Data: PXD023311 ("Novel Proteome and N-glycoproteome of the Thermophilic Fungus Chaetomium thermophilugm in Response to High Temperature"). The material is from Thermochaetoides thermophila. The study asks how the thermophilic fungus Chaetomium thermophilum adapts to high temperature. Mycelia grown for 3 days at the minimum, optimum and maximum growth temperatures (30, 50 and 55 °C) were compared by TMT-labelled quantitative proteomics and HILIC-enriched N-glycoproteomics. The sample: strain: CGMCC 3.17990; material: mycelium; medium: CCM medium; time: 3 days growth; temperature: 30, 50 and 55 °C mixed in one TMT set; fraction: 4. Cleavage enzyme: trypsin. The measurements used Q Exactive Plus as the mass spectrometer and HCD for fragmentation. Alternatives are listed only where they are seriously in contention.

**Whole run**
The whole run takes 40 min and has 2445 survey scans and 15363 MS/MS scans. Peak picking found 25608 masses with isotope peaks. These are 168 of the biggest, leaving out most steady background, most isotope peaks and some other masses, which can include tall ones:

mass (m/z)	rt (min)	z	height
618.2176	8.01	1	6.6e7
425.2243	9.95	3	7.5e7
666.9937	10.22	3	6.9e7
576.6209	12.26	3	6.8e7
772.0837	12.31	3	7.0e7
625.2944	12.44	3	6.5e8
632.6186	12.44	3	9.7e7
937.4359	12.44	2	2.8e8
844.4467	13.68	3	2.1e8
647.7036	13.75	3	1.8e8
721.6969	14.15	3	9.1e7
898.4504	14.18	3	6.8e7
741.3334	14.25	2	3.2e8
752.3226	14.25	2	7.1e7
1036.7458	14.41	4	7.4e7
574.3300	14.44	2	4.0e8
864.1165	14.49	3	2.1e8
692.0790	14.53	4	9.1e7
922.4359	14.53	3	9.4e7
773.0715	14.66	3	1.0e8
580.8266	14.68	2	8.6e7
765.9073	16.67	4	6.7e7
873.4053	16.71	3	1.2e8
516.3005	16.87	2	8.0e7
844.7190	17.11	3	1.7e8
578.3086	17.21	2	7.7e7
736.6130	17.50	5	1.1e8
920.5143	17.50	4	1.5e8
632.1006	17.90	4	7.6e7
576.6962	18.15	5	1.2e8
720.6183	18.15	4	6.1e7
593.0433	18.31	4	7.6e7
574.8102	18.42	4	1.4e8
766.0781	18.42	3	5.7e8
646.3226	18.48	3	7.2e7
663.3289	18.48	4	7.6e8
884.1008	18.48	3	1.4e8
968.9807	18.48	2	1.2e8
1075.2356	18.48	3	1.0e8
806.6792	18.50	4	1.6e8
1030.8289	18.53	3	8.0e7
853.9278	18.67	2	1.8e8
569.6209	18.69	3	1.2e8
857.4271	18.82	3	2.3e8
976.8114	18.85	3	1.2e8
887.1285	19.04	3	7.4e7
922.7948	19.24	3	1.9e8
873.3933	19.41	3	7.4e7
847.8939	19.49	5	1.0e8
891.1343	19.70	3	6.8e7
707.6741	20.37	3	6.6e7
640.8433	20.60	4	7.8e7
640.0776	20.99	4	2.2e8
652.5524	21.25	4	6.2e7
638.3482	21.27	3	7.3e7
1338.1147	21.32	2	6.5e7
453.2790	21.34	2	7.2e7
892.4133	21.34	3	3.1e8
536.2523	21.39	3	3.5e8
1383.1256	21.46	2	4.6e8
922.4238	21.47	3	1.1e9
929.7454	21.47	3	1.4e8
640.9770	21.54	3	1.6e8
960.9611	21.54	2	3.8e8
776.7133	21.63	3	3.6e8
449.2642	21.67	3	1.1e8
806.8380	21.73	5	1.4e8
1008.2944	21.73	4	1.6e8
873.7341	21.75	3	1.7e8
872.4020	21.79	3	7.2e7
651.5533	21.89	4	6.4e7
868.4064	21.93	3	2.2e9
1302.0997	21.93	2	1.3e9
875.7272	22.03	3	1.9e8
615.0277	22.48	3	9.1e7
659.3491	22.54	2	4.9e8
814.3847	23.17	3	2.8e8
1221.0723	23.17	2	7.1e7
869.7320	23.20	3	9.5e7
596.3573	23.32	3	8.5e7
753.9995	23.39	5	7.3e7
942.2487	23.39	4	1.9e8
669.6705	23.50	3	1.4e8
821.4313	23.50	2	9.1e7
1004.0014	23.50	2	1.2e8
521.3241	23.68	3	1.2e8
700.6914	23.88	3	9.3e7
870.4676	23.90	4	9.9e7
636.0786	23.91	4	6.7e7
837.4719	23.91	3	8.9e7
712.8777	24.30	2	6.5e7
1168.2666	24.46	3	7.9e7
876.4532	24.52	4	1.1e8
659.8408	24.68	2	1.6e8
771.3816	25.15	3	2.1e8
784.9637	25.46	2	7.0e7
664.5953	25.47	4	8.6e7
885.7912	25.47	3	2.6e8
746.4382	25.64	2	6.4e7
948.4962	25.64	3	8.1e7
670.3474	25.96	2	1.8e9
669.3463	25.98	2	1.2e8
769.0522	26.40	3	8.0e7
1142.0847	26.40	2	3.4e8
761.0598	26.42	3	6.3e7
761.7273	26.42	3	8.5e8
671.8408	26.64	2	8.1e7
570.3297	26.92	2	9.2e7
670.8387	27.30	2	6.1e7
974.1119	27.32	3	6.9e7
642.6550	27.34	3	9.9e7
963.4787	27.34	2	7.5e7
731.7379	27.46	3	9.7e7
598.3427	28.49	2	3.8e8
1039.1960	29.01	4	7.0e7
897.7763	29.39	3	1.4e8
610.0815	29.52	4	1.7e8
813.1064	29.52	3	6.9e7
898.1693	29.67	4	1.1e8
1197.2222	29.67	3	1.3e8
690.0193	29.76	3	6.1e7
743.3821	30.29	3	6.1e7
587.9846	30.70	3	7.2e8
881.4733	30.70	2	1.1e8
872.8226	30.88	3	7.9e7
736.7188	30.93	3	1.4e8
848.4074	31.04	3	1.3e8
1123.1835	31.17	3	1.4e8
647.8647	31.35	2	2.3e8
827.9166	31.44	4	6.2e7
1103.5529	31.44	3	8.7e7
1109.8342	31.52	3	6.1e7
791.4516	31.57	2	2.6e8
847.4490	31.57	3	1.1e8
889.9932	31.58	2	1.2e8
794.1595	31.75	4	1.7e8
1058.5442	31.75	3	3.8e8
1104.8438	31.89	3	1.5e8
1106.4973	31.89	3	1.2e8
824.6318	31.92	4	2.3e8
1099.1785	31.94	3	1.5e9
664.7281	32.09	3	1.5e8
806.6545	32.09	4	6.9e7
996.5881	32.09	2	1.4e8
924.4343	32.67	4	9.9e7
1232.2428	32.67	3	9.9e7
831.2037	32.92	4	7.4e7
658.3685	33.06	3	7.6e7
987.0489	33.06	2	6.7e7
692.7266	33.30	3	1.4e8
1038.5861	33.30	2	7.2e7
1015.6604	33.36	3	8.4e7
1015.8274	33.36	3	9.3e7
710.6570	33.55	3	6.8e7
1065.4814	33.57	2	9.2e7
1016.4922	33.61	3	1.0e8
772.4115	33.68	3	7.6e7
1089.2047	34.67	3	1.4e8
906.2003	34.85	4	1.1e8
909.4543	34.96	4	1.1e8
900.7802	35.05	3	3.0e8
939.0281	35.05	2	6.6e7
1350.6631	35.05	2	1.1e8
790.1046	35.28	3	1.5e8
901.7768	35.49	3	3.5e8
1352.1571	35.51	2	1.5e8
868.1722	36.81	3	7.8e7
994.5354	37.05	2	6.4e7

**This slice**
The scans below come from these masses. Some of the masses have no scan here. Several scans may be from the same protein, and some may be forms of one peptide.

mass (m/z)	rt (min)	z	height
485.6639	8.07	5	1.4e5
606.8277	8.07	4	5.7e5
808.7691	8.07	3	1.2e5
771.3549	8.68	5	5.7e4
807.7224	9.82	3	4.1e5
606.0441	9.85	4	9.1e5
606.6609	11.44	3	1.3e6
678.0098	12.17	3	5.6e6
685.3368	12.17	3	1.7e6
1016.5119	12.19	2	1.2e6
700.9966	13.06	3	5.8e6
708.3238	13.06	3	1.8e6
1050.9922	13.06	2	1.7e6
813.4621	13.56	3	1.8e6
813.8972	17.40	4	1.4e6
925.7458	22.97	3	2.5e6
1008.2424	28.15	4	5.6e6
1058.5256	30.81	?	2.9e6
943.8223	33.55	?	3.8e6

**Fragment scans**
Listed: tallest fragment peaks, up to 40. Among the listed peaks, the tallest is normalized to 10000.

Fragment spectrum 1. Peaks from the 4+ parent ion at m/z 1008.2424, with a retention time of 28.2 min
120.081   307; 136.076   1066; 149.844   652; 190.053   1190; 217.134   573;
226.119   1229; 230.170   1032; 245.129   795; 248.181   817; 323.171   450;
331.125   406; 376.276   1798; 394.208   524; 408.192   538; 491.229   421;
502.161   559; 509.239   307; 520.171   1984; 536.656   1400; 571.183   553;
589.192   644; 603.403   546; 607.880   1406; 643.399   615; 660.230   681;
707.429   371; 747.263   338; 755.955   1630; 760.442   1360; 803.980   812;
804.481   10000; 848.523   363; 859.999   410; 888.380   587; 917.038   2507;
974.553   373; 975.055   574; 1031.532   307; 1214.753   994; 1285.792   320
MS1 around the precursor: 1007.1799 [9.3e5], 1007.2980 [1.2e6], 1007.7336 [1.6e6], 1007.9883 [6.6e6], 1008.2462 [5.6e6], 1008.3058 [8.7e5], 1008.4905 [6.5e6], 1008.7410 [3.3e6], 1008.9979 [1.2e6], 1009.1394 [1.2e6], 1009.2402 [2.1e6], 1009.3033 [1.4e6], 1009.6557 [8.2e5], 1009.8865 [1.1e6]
Plausible peptides: no peptide assigned

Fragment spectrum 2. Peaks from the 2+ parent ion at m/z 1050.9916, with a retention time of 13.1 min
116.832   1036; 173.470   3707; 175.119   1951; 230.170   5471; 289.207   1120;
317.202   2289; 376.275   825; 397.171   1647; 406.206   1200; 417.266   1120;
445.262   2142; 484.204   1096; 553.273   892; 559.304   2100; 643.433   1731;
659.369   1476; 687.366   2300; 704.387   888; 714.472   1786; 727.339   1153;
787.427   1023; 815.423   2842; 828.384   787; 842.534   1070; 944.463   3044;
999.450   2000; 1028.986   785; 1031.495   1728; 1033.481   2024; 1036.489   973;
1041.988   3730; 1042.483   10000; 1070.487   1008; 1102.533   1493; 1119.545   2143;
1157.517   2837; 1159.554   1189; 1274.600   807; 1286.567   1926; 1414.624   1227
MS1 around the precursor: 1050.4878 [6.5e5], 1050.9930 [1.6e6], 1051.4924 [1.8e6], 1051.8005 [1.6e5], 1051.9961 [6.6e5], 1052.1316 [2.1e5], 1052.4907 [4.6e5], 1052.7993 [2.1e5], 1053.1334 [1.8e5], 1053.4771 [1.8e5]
Plausible peptides:
* (+229.16)-SQNQQESAGNTSSFGSSR (0.99)
Protein: Uncharacterized protein (CTHT_0019400, G0S324, Chaetomium thermophilum)
Peak identities: {"precursor-NH3^2+": 1042.48, "cleaved tag": 230.17, "precursor-H2O^2+": 1041.99, "b6": 944.46, "b5": 815.42, "y12": 1157.52, "b4": 687.37, "b1": 317.20, "b2": 445.26, "b3": 559.30, "y10": 999.45, "y1": 175.12, "y13": 1286.57, "b7": 1031.50, "b8": 1102.53, "a4": 659.37, "y14": 1414.62, "y4": 406.21, "b9": 1159.55, "y7": 727.34, "a2": 417.27, "a1": 289.21, "a5": 787.43, "y11": 1070.49, "y5": 553.27, "y8": 828.38}

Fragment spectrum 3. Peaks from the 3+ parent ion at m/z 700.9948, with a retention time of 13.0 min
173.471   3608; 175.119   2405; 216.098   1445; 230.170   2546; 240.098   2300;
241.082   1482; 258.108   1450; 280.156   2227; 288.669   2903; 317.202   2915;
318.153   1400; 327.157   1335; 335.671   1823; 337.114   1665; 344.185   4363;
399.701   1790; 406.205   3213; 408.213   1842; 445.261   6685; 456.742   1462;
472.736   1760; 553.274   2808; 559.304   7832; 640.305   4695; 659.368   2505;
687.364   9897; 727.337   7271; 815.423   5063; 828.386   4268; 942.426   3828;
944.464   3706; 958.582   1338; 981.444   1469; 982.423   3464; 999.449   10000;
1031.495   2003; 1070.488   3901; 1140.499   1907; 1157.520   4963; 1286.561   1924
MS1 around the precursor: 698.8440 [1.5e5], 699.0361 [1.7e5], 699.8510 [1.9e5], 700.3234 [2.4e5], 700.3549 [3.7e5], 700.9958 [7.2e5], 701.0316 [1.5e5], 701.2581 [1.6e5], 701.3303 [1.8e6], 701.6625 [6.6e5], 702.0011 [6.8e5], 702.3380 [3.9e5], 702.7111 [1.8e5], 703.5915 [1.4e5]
Same neutral mass as scan 2, at another charge and at about the same time. The peaks in common include that scan's y4, y5, y7, y8, y10, y11, y12 and y13.
Plausible peptides:
* (+229.16)-SQNQQESAGNTSSFGSSR (0.99)
Protein: Uncharacterized protein (CTHT_0019400, G0S324, Chaetomium thermophilum)
Peak identities: {"y10": 999.45, "b4": 687.36, "b3": 559.30, "y7": 727.34, "b2": 445.26, "b5": 815.42, "y12": 1157.52, "y6": 640.31, "y8": 828.39, "y11": 1070.49, "y9": 942.43, "b6": 944.46, "y10-NH3": 982.42, "y4": 406.21, "b1": 317.20, "y5": 553.27, "cleaved tag": 230.17, "a4": 659.37, "y1": 175.12, "internal-QE-H2O": 240.10, "b7": 1031.50, "y13": 1286.56, "y12-NH3": 1140.50, "y10-H2O": 981.44, "internal-QE": 258.11, "internal-NT": 216.10}

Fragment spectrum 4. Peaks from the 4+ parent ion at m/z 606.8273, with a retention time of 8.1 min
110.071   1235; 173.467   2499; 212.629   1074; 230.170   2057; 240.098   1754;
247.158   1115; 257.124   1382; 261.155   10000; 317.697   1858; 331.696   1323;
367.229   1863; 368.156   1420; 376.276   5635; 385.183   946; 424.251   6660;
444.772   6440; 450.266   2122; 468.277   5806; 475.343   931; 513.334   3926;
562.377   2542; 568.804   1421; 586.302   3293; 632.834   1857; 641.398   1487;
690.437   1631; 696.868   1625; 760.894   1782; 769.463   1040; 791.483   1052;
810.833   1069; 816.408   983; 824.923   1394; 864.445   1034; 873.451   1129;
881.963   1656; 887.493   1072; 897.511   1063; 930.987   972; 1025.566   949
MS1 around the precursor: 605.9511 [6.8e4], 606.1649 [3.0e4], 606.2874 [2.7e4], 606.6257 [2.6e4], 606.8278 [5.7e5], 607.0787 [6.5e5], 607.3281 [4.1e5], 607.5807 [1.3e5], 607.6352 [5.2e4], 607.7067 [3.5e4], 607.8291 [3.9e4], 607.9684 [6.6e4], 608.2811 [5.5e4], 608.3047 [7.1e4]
Plausible peptides:
* (+229.16)-HTPPPQQQQQQQQQHK(+229.16) (0.99)
Protein: non-specific serine/threonine protein kinase (CTHT_0007100, G0RYL3, Chaetomium thermophilum)
Peak identities: {"b2": 468.28, "y1": 376.28, "y2": 513.33, "b2-H2O": 450.27, "cleaved tag": 230.17, "b1": 367.23, "y8-NH3^2+": 632.83, "y10-NH3^2+": 760.89, "y12^2+": 881.96, "y9-NH3^2+": 696.87, "y3": 641.40, "y7-NH3^2+": 568.80, "y11-NH3^2+": 824.92, "internal-QQ": 257.12, "b4^2+": 331.70, "imm H": 110.07, "y12-NH3^2+": 873.45, "b6": 887.49, "y5": 897.51, "y6": 1025.57, "internal-QQQ": 385.18}

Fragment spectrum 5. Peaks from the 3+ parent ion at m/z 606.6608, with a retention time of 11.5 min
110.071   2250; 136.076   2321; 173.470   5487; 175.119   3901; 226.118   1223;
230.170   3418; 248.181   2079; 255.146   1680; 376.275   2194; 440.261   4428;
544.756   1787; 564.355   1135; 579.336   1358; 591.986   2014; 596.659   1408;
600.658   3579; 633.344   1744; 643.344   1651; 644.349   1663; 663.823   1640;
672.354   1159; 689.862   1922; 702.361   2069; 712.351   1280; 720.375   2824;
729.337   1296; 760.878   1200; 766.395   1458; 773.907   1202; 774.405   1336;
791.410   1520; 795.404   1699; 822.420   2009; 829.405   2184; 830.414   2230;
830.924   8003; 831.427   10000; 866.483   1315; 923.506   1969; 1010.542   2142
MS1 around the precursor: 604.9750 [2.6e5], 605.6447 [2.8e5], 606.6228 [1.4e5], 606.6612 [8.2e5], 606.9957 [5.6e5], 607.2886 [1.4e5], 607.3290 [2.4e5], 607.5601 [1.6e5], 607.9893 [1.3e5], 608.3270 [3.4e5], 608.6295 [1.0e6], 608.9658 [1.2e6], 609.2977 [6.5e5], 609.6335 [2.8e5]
Plausible peptides:
* (+229.16)-GSTTGSASGSSLRPAPR (0.99)
Protein: Regulator of phospholipase D SRF1 (CTHT_0039160, G0S3W9, Chaetomium thermophilum)
Peak identities: {"y4": 440.26, "y1": 175.12, "precursor-H2O^3+": 600.66, "cleaved tag": 230.17, "b6": 720.38, "y10-NH3": 1010.54, "b6-H2O": 702.36, "b16^2+": 822.42, "y9-NH3": 923.51, "b13^2+": 689.86, "b5": 633.34, "y2-NH3": 255.15, "b7": 791.41, "y16^2+": 766.40, "y5-NH3": 579.34, "b15^2+ isotope": 774.41, "y8-NH3": 866.48, "b15^2+": 773.91, "y14^2+": 672.35}

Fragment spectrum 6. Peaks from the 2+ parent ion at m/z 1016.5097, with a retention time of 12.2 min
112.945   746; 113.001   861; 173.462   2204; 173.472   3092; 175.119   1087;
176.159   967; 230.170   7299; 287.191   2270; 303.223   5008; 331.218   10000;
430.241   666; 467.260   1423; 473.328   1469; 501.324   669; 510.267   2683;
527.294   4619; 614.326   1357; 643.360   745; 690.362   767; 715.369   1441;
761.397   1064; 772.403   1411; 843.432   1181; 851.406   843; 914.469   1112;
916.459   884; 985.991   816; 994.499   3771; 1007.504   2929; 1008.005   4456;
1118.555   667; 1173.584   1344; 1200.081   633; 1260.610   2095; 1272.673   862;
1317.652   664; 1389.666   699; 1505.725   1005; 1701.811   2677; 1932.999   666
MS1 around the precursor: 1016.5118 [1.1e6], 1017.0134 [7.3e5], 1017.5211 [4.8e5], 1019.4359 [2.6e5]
Plausible peptides:
* (+229.16)-TPTNESGTTAQTSPPASR (0.99)
Protein: non-specific serine/threonine protein kinase (CTHT_0025530, G0S601, Chaetomium thermophilum)
Peak identities: {"b1": 331.22, "cleaved tag": 230.17, "a1": 303.22, "y5": 527.29, "precursor-NH3^2+": 1008.01, "precursor-H2O^2+": 1007.50, "y5-NH3": 510.27, "y17": 1701.81, "y13": 1260.61, "y7": 715.37, "b5": 772.40, "y6": 614.33, "y12": 1173.58, "y8": 843.43, "y9": 914.47, "y1": 175.12, "b13": 1505.73, "b7": 916.46, "y17^2+": 851.41, "b4": 643.36, "y14": 1389.67, "a3": 501.32, "b9": 1118.56, "y4": 430.24, "b11": 1317.65}

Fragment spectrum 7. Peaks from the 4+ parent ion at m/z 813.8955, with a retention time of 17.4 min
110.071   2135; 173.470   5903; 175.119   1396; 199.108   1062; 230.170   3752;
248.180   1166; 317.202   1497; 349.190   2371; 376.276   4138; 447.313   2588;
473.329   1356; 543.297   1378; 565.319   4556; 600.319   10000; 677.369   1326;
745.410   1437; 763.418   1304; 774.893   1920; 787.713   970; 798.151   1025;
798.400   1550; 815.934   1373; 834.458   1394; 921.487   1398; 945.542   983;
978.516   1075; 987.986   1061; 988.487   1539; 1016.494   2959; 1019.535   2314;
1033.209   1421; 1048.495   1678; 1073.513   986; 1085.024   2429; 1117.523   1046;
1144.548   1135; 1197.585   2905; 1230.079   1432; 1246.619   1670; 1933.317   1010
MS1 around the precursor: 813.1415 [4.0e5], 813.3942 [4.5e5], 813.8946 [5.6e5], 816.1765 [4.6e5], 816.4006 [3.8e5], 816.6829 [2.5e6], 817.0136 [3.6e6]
Plausible peptides:
* (+229.16)-SPEGPPPQHGPM(+15.99)RPPPSGFGGSGPGPMGPSR selected as M+1 (0.85)
Protein: Putative chitin synthase regulatory factor (CTHT_0014410, G0S1Q2, Chaetomium thermophilum)
Peak identities: {"b4": 600.32, "cleaved tag": 230.17, "b18-NH3^2+": 1016.49, "internal-GPPP": 349.19, "b8": 1019.54, "imm H": 110.07, "y22^2+": 1048.50, "y8": 798.40, "b17-NH3^2+ isotope": 988.49, "b1": 317.20, "y1": 175.12, "b3": 543.30, "b17-NH3^2+": 987.99}

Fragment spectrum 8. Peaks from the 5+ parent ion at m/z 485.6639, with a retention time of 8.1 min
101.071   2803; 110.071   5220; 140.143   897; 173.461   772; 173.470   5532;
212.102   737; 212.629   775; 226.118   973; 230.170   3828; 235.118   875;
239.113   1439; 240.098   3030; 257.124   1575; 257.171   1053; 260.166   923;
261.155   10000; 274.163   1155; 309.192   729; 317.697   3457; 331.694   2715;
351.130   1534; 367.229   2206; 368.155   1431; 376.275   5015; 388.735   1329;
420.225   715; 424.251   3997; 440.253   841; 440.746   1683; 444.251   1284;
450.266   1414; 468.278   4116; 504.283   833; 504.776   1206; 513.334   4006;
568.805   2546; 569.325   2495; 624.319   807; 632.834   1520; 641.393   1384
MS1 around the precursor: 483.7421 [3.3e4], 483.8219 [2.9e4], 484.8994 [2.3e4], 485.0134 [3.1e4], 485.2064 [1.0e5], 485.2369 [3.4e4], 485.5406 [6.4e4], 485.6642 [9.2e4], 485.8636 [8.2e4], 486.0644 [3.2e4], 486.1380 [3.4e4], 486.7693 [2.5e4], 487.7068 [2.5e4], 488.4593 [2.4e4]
The same neutral mass as scan 4, at another charge and at about the same time. Shared peaks include scan 4's b1, b2, b4^2+, y1, y2 and y3.
Plausible peptides:
* (+229.16)-HTPPPQQQQQQQQQHK(+229.16) (0.90)
Protein: non-specific serine/threonine protein kinase (CTHT_0007100, G0RYL3, Chaetomium thermophilum)
Peak identities: {"imm H": 110.07, "y1": 376.28, "b2": 468.28, "y2": 513.33, "cleaved tag": 230.17, "imm Q": 101.07, "b4^2+": 331.69, "y7-NH3^2+": 568.81, "b1": 367.23, "y5-NH3^2+": 440.75, "internal-QQ": 257.12, "y8-NH3^2+": 632.83, "b2-H2O": 450.27, "y3": 641.39, "b6^2+": 444.25, "y6-NH3^2+": 504.78, "b3-H2O^2+": 274.16, "y2^2+": 257.17, "internal-PQ": 226.12, "internal-PPPQ": 420.23}

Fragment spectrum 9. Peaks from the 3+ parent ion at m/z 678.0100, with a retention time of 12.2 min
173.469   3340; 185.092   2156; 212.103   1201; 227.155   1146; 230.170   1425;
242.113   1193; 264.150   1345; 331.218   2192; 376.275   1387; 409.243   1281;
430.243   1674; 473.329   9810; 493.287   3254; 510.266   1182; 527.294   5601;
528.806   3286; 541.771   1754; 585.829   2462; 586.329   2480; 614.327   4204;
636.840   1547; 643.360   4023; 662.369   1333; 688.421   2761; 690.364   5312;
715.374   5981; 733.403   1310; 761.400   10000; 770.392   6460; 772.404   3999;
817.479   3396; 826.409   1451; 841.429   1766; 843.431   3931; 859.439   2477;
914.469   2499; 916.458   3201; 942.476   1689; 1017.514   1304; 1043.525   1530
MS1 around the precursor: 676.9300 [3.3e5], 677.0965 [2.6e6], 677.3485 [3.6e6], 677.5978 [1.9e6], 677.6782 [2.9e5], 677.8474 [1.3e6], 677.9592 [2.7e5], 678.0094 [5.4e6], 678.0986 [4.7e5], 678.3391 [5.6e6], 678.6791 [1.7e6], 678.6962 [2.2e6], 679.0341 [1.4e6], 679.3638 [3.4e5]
Same neutral mass as scan 6, in a different charge state and at about the same time. Recurring here: that scan's b5, b7, y4, y5, y6, y7, y8 and y9.
Plausible peptides:
* (+229.16)-TPTNESGTTAQTSPPASR (0.99)
Protein: non-specific serine/threonine protein kinase (CTHT_0025530, G0S601, Chaetomium thermophilum)
Peak identities: {"y7": 715.37, "y5": 527.29, "y6": 614.33, "b4": 643.36, "b5": 772.40, "y8": 843.43, "b7": 916.46, "y9": 914.47, "b6": 859.44, "b1": 331.22, "b6-H2O": 841.43, "y4": 430.24, "y8-NH3": 826.41, "cleaved tag": 230.17, "y5^2+": 264.15, "b8": 1017.51, "y5-NH3": 510.27}

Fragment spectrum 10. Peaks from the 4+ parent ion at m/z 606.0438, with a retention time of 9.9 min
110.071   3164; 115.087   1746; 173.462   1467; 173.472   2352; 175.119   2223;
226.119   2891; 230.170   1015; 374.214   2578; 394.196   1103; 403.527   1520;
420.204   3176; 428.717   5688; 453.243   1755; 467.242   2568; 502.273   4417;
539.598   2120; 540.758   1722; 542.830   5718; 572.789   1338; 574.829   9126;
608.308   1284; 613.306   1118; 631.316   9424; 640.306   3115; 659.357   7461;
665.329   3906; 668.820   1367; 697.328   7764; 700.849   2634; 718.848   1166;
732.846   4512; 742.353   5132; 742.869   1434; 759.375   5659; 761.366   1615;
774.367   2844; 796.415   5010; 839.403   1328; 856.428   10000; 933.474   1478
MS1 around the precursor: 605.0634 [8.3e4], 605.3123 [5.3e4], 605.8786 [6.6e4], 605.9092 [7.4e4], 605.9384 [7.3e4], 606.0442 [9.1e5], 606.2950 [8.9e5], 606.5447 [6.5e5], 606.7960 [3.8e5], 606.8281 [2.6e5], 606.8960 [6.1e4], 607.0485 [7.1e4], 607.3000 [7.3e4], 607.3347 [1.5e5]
Plausible peptides:
* (+229.16)-NSLDHHM(+15.99)QAGGATPQEQAQR (0.99)
Protein: Putative chitin synthase regulatory factor (CTHT_0014410, G0S1Q2, Chaetomium thermophilum)
Peak identities: {"y7": 856.43, "y5": 631.32, "b11^2+": 697.33, "b4": 659.36, "y7^2+": 428.72, "y6": 759.38, "y6-NH3": 742.35, "b5": 796.42, "b12^2+": 732.85, "y4": 502.27, "y7-NH3^2+": 420.20, "imm H": 110.07, "b9^2+": 640.31, "internal-PQ": 226.12, "b13-H2O^2+": 774.37, "y3": 374.21, "b6^2+": 467.24, "y1": 175.12, "b7^2+": 540.76, "b8^3+": 403.53, "b6": 933.47, "b10^2+": 668.82, "y7-NH3": 839.40, "y5-H2O": 613.31, "cleaved tag": 230.17}

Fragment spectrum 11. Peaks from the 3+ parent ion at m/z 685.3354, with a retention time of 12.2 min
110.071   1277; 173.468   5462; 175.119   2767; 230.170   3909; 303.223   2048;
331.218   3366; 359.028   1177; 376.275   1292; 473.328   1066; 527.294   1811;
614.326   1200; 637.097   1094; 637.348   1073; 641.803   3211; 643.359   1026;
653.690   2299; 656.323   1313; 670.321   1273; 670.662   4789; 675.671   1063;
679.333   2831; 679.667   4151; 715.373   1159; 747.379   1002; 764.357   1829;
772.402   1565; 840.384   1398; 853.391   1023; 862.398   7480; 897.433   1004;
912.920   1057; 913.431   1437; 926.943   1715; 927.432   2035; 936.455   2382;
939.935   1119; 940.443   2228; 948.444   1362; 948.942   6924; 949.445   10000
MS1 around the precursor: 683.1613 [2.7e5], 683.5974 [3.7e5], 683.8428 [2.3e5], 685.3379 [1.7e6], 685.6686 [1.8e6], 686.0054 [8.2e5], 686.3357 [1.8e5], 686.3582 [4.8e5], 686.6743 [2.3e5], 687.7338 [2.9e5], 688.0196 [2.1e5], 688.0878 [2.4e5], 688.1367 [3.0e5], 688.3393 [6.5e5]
Plausible peptides: not identified

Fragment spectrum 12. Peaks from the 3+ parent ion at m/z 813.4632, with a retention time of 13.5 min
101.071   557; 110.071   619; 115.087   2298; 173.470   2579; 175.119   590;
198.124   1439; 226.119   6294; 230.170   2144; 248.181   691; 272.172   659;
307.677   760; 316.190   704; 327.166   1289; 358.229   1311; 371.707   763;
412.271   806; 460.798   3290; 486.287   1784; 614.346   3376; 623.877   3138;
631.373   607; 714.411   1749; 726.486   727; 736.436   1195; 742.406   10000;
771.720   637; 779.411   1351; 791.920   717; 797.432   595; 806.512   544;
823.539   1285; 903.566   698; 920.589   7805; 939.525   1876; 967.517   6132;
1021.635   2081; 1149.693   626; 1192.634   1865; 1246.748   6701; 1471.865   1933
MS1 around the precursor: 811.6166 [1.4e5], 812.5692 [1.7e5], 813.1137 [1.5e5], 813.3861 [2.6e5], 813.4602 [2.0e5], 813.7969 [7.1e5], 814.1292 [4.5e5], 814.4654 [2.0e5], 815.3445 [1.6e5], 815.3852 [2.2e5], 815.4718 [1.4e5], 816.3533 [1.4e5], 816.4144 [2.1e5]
Plausible peptides:
* (+229.16)-QQQQPQPQPQTPPPK(+229.16)PR (0.99)
Protein: Mitochondrial distribution and morphology protein 12 (MDM12, G0SD03, Chaetomium thermophilum)
Peak identities: {"b4": 742.41, "y6": 920.59, "y9": 1246.75, "internal-QP": 226.12, "b6": 967.52, "b3": 614.35, "y6^2+": 460.80, "y9^2+": 623.88, "cleaved tag": 230.17, "y7": 1021.64, "y11": 1471.87, "a6": 939.53, "b8": 1192.63, "b2": 486.29, "a4": 714.41, "internal-QP-CO": 198.12, "b1": 358.23, "internal-PQT": 327.17, "y5": 823.54, "y11^2+": 736.44, "y5^2+": 412.27, "y4": 726.49, "y6-NH3": 903.57, "y2": 272.17, "y8": 1149.69, "y1": 175.12, "imm Q": 101.07, "y5-NH3": 806.51}

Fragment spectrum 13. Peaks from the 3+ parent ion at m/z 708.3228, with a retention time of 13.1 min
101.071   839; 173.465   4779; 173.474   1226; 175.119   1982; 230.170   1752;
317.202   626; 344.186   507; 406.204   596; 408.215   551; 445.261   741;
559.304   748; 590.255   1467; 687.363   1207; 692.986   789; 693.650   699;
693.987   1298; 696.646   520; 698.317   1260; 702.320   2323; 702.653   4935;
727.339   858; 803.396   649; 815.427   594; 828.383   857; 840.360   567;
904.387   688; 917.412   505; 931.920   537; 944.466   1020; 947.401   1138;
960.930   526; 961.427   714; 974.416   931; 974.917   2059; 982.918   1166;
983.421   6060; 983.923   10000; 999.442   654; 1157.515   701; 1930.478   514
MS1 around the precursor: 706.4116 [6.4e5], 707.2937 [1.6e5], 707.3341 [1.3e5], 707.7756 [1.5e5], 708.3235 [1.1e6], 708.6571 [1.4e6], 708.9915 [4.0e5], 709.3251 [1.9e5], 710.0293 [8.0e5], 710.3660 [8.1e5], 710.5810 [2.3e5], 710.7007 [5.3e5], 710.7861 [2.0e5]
Compared with scan 2, the neutral mass is about 21.98 Da heavier. Recurring here: that scan's b4, b5, y1, y4, y7, y8, y10 and y12.
Plausible peptides:
* (+229.16)-SQNQQESAGNTSSFGSSR plus a sodium ion in place of a proton (+21.982 Da), site not determined (0.90)
Protein: Uncharacterized protein (CTHT_0019400, G0S324, Chaetomium thermophilum)
Peak identities: {"precursor-NH3^3+": 702.65, "precursor-H2O^3+": 702.32, "y1": 175.12, "cleaved tag": 230.17, "b4": 687.36, "y7": 727.34, "y8": 828.38, "imm Q": 101.07, "b3": 559.30, "b2": 445.26, "y12": 1157.52, "y10": 999.44, "b1": 317.20, "y4": 406.20, "b5": 815.43}

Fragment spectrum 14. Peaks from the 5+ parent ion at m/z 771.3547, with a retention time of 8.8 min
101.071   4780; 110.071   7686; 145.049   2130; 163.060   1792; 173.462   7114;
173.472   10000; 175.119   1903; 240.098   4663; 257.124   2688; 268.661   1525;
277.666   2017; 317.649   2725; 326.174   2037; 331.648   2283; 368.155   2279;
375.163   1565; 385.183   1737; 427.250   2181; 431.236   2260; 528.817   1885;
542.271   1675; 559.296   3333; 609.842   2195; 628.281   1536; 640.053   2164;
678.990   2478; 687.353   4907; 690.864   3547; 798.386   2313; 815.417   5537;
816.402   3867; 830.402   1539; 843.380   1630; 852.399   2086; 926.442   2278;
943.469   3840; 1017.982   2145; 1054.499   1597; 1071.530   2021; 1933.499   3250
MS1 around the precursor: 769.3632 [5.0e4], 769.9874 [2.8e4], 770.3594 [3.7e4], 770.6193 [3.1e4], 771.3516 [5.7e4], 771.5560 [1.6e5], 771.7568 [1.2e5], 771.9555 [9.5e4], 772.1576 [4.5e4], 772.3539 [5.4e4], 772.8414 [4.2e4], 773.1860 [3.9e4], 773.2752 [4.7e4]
Plausible peptides:
* (+229.16)-S(+79.97)QHSMSQLEHQHQHQHQQQQQQQQQQQR (0.85)
Protein: Cutinase transcription factor 1 alpha-like protein (CTHT_0034060, G0S638, Chaetomium thermophilum)
Peak identities: {"imm H": 110.07, "y6": 815.42, "y5": 687.35, "imm Q": 101.07, "y7": 943.47, "y4": 559.30, "internal-QQ": 257.12, "y6-NH3": 798.39, "b3^2+": 331.65, "y7-NH3": 926.44, "y3": 431.24, "b2-H3PO4": 427.25, "b15-H3PO4^2+": 1017.98, "y13-NH3^2+": 852.40, "b4-H3PO4^2+": 326.17, "y8": 1071.53, "y1": 175.12, "internal-QQQ": 385.18, "y4-NH3": 542.27, "y8-NH3": 1054.50, "b4^2+": 375.16}

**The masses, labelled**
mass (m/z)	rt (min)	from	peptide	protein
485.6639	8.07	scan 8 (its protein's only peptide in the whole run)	(+229.16)-HTPPPQQQQQQQQQHK(+229.16)	non-specific serine/threonine protein kinase (G0RYL3) (rests on one peptide)
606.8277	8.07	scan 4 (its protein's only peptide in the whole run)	(+229.16)-HTPPPQQQQQQQQQHK(+229.16)	non-specific serine/threonine protein kinase (G0RYL3) (rests on one peptide)
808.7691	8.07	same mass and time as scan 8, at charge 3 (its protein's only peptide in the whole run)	(+229.16)-HTPPPQQQQQQQQQHK(+229.16)	non-specific serine/threonine protein kinase (G0RYL3) (rests on one peptide)
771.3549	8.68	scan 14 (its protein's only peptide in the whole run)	(+229.16)-S(+79.97)QHSMSQLEHQHQHQHQQQQQQQQQQQR	Cutinase transcription factor 1 alpha-like protein (G0S638) (rests on one peptide)
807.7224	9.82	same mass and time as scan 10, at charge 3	(+229.16)-NSLDHHM(+15.99)QAGGATPQEQAQR	Putative chitin synthase regulatory factor (G0S1Q2)
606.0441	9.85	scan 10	(+229.16)-NSLDHHM(+15.99)QAGGATPQEQAQR	Putative chitin synthase regulatory factor (G0S1Q2)
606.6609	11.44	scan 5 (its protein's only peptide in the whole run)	(+229.16)-GSTTGSASGSSLRPAPR	Regulator of phospholipase D SRF1 (G0S3W9) (rests on one peptide)
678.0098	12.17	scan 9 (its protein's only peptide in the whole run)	(+229.16)-TPTNESGTTAQTSPPASR	non-specific serine/threonine protein kinase (G0S601) (rests on one peptide)
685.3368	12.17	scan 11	not assigned	-
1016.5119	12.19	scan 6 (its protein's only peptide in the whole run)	(+229.16)-TPTNESGTTAQTSPPASR	non-specific serine/threonine protein kinase (G0S601) (rests on one peptide)
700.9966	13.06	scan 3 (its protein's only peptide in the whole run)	(+229.16)-SQNQQESAGNTSSFGSSR	Uncharacterized protein (G0S324) (rests on one peptide)
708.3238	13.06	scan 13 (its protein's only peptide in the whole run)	(+229.16)-SQNQQESAGNTSSFGSSR with a sodium ion in place of a proton (+21.982 Da); the site is not settled	Uncharacterized protein (G0S324) (rests on one peptide)
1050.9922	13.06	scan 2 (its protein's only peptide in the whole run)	(+229.16)-SQNQQESAGNTSSFGSSR	Uncharacterized protein (G0S324) (rests on one peptide)
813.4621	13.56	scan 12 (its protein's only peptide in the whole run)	(+229.16)-QQQQPQPQPQTPPPK(+229.16)PR	MDM12 (rests on one peptide)
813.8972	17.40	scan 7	(+229.16)-SPEGPPPQHGPM(+15.99)RPPPSGFGGSGPGPMGPSR selected as M+1	Putative chitin synthase regulatory factor (G0S1Q2)
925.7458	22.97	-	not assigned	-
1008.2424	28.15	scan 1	not assigned	-
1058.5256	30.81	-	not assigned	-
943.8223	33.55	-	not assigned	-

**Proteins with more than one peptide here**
- Scans 7 and 10: 2 peptides of Putative chitin synthase regulatory factor (CTHT_0014410, G0S1Q2, Chaetomium thermophilum). These scans cover residues 264-294 and 459-478 of its 1159 residues.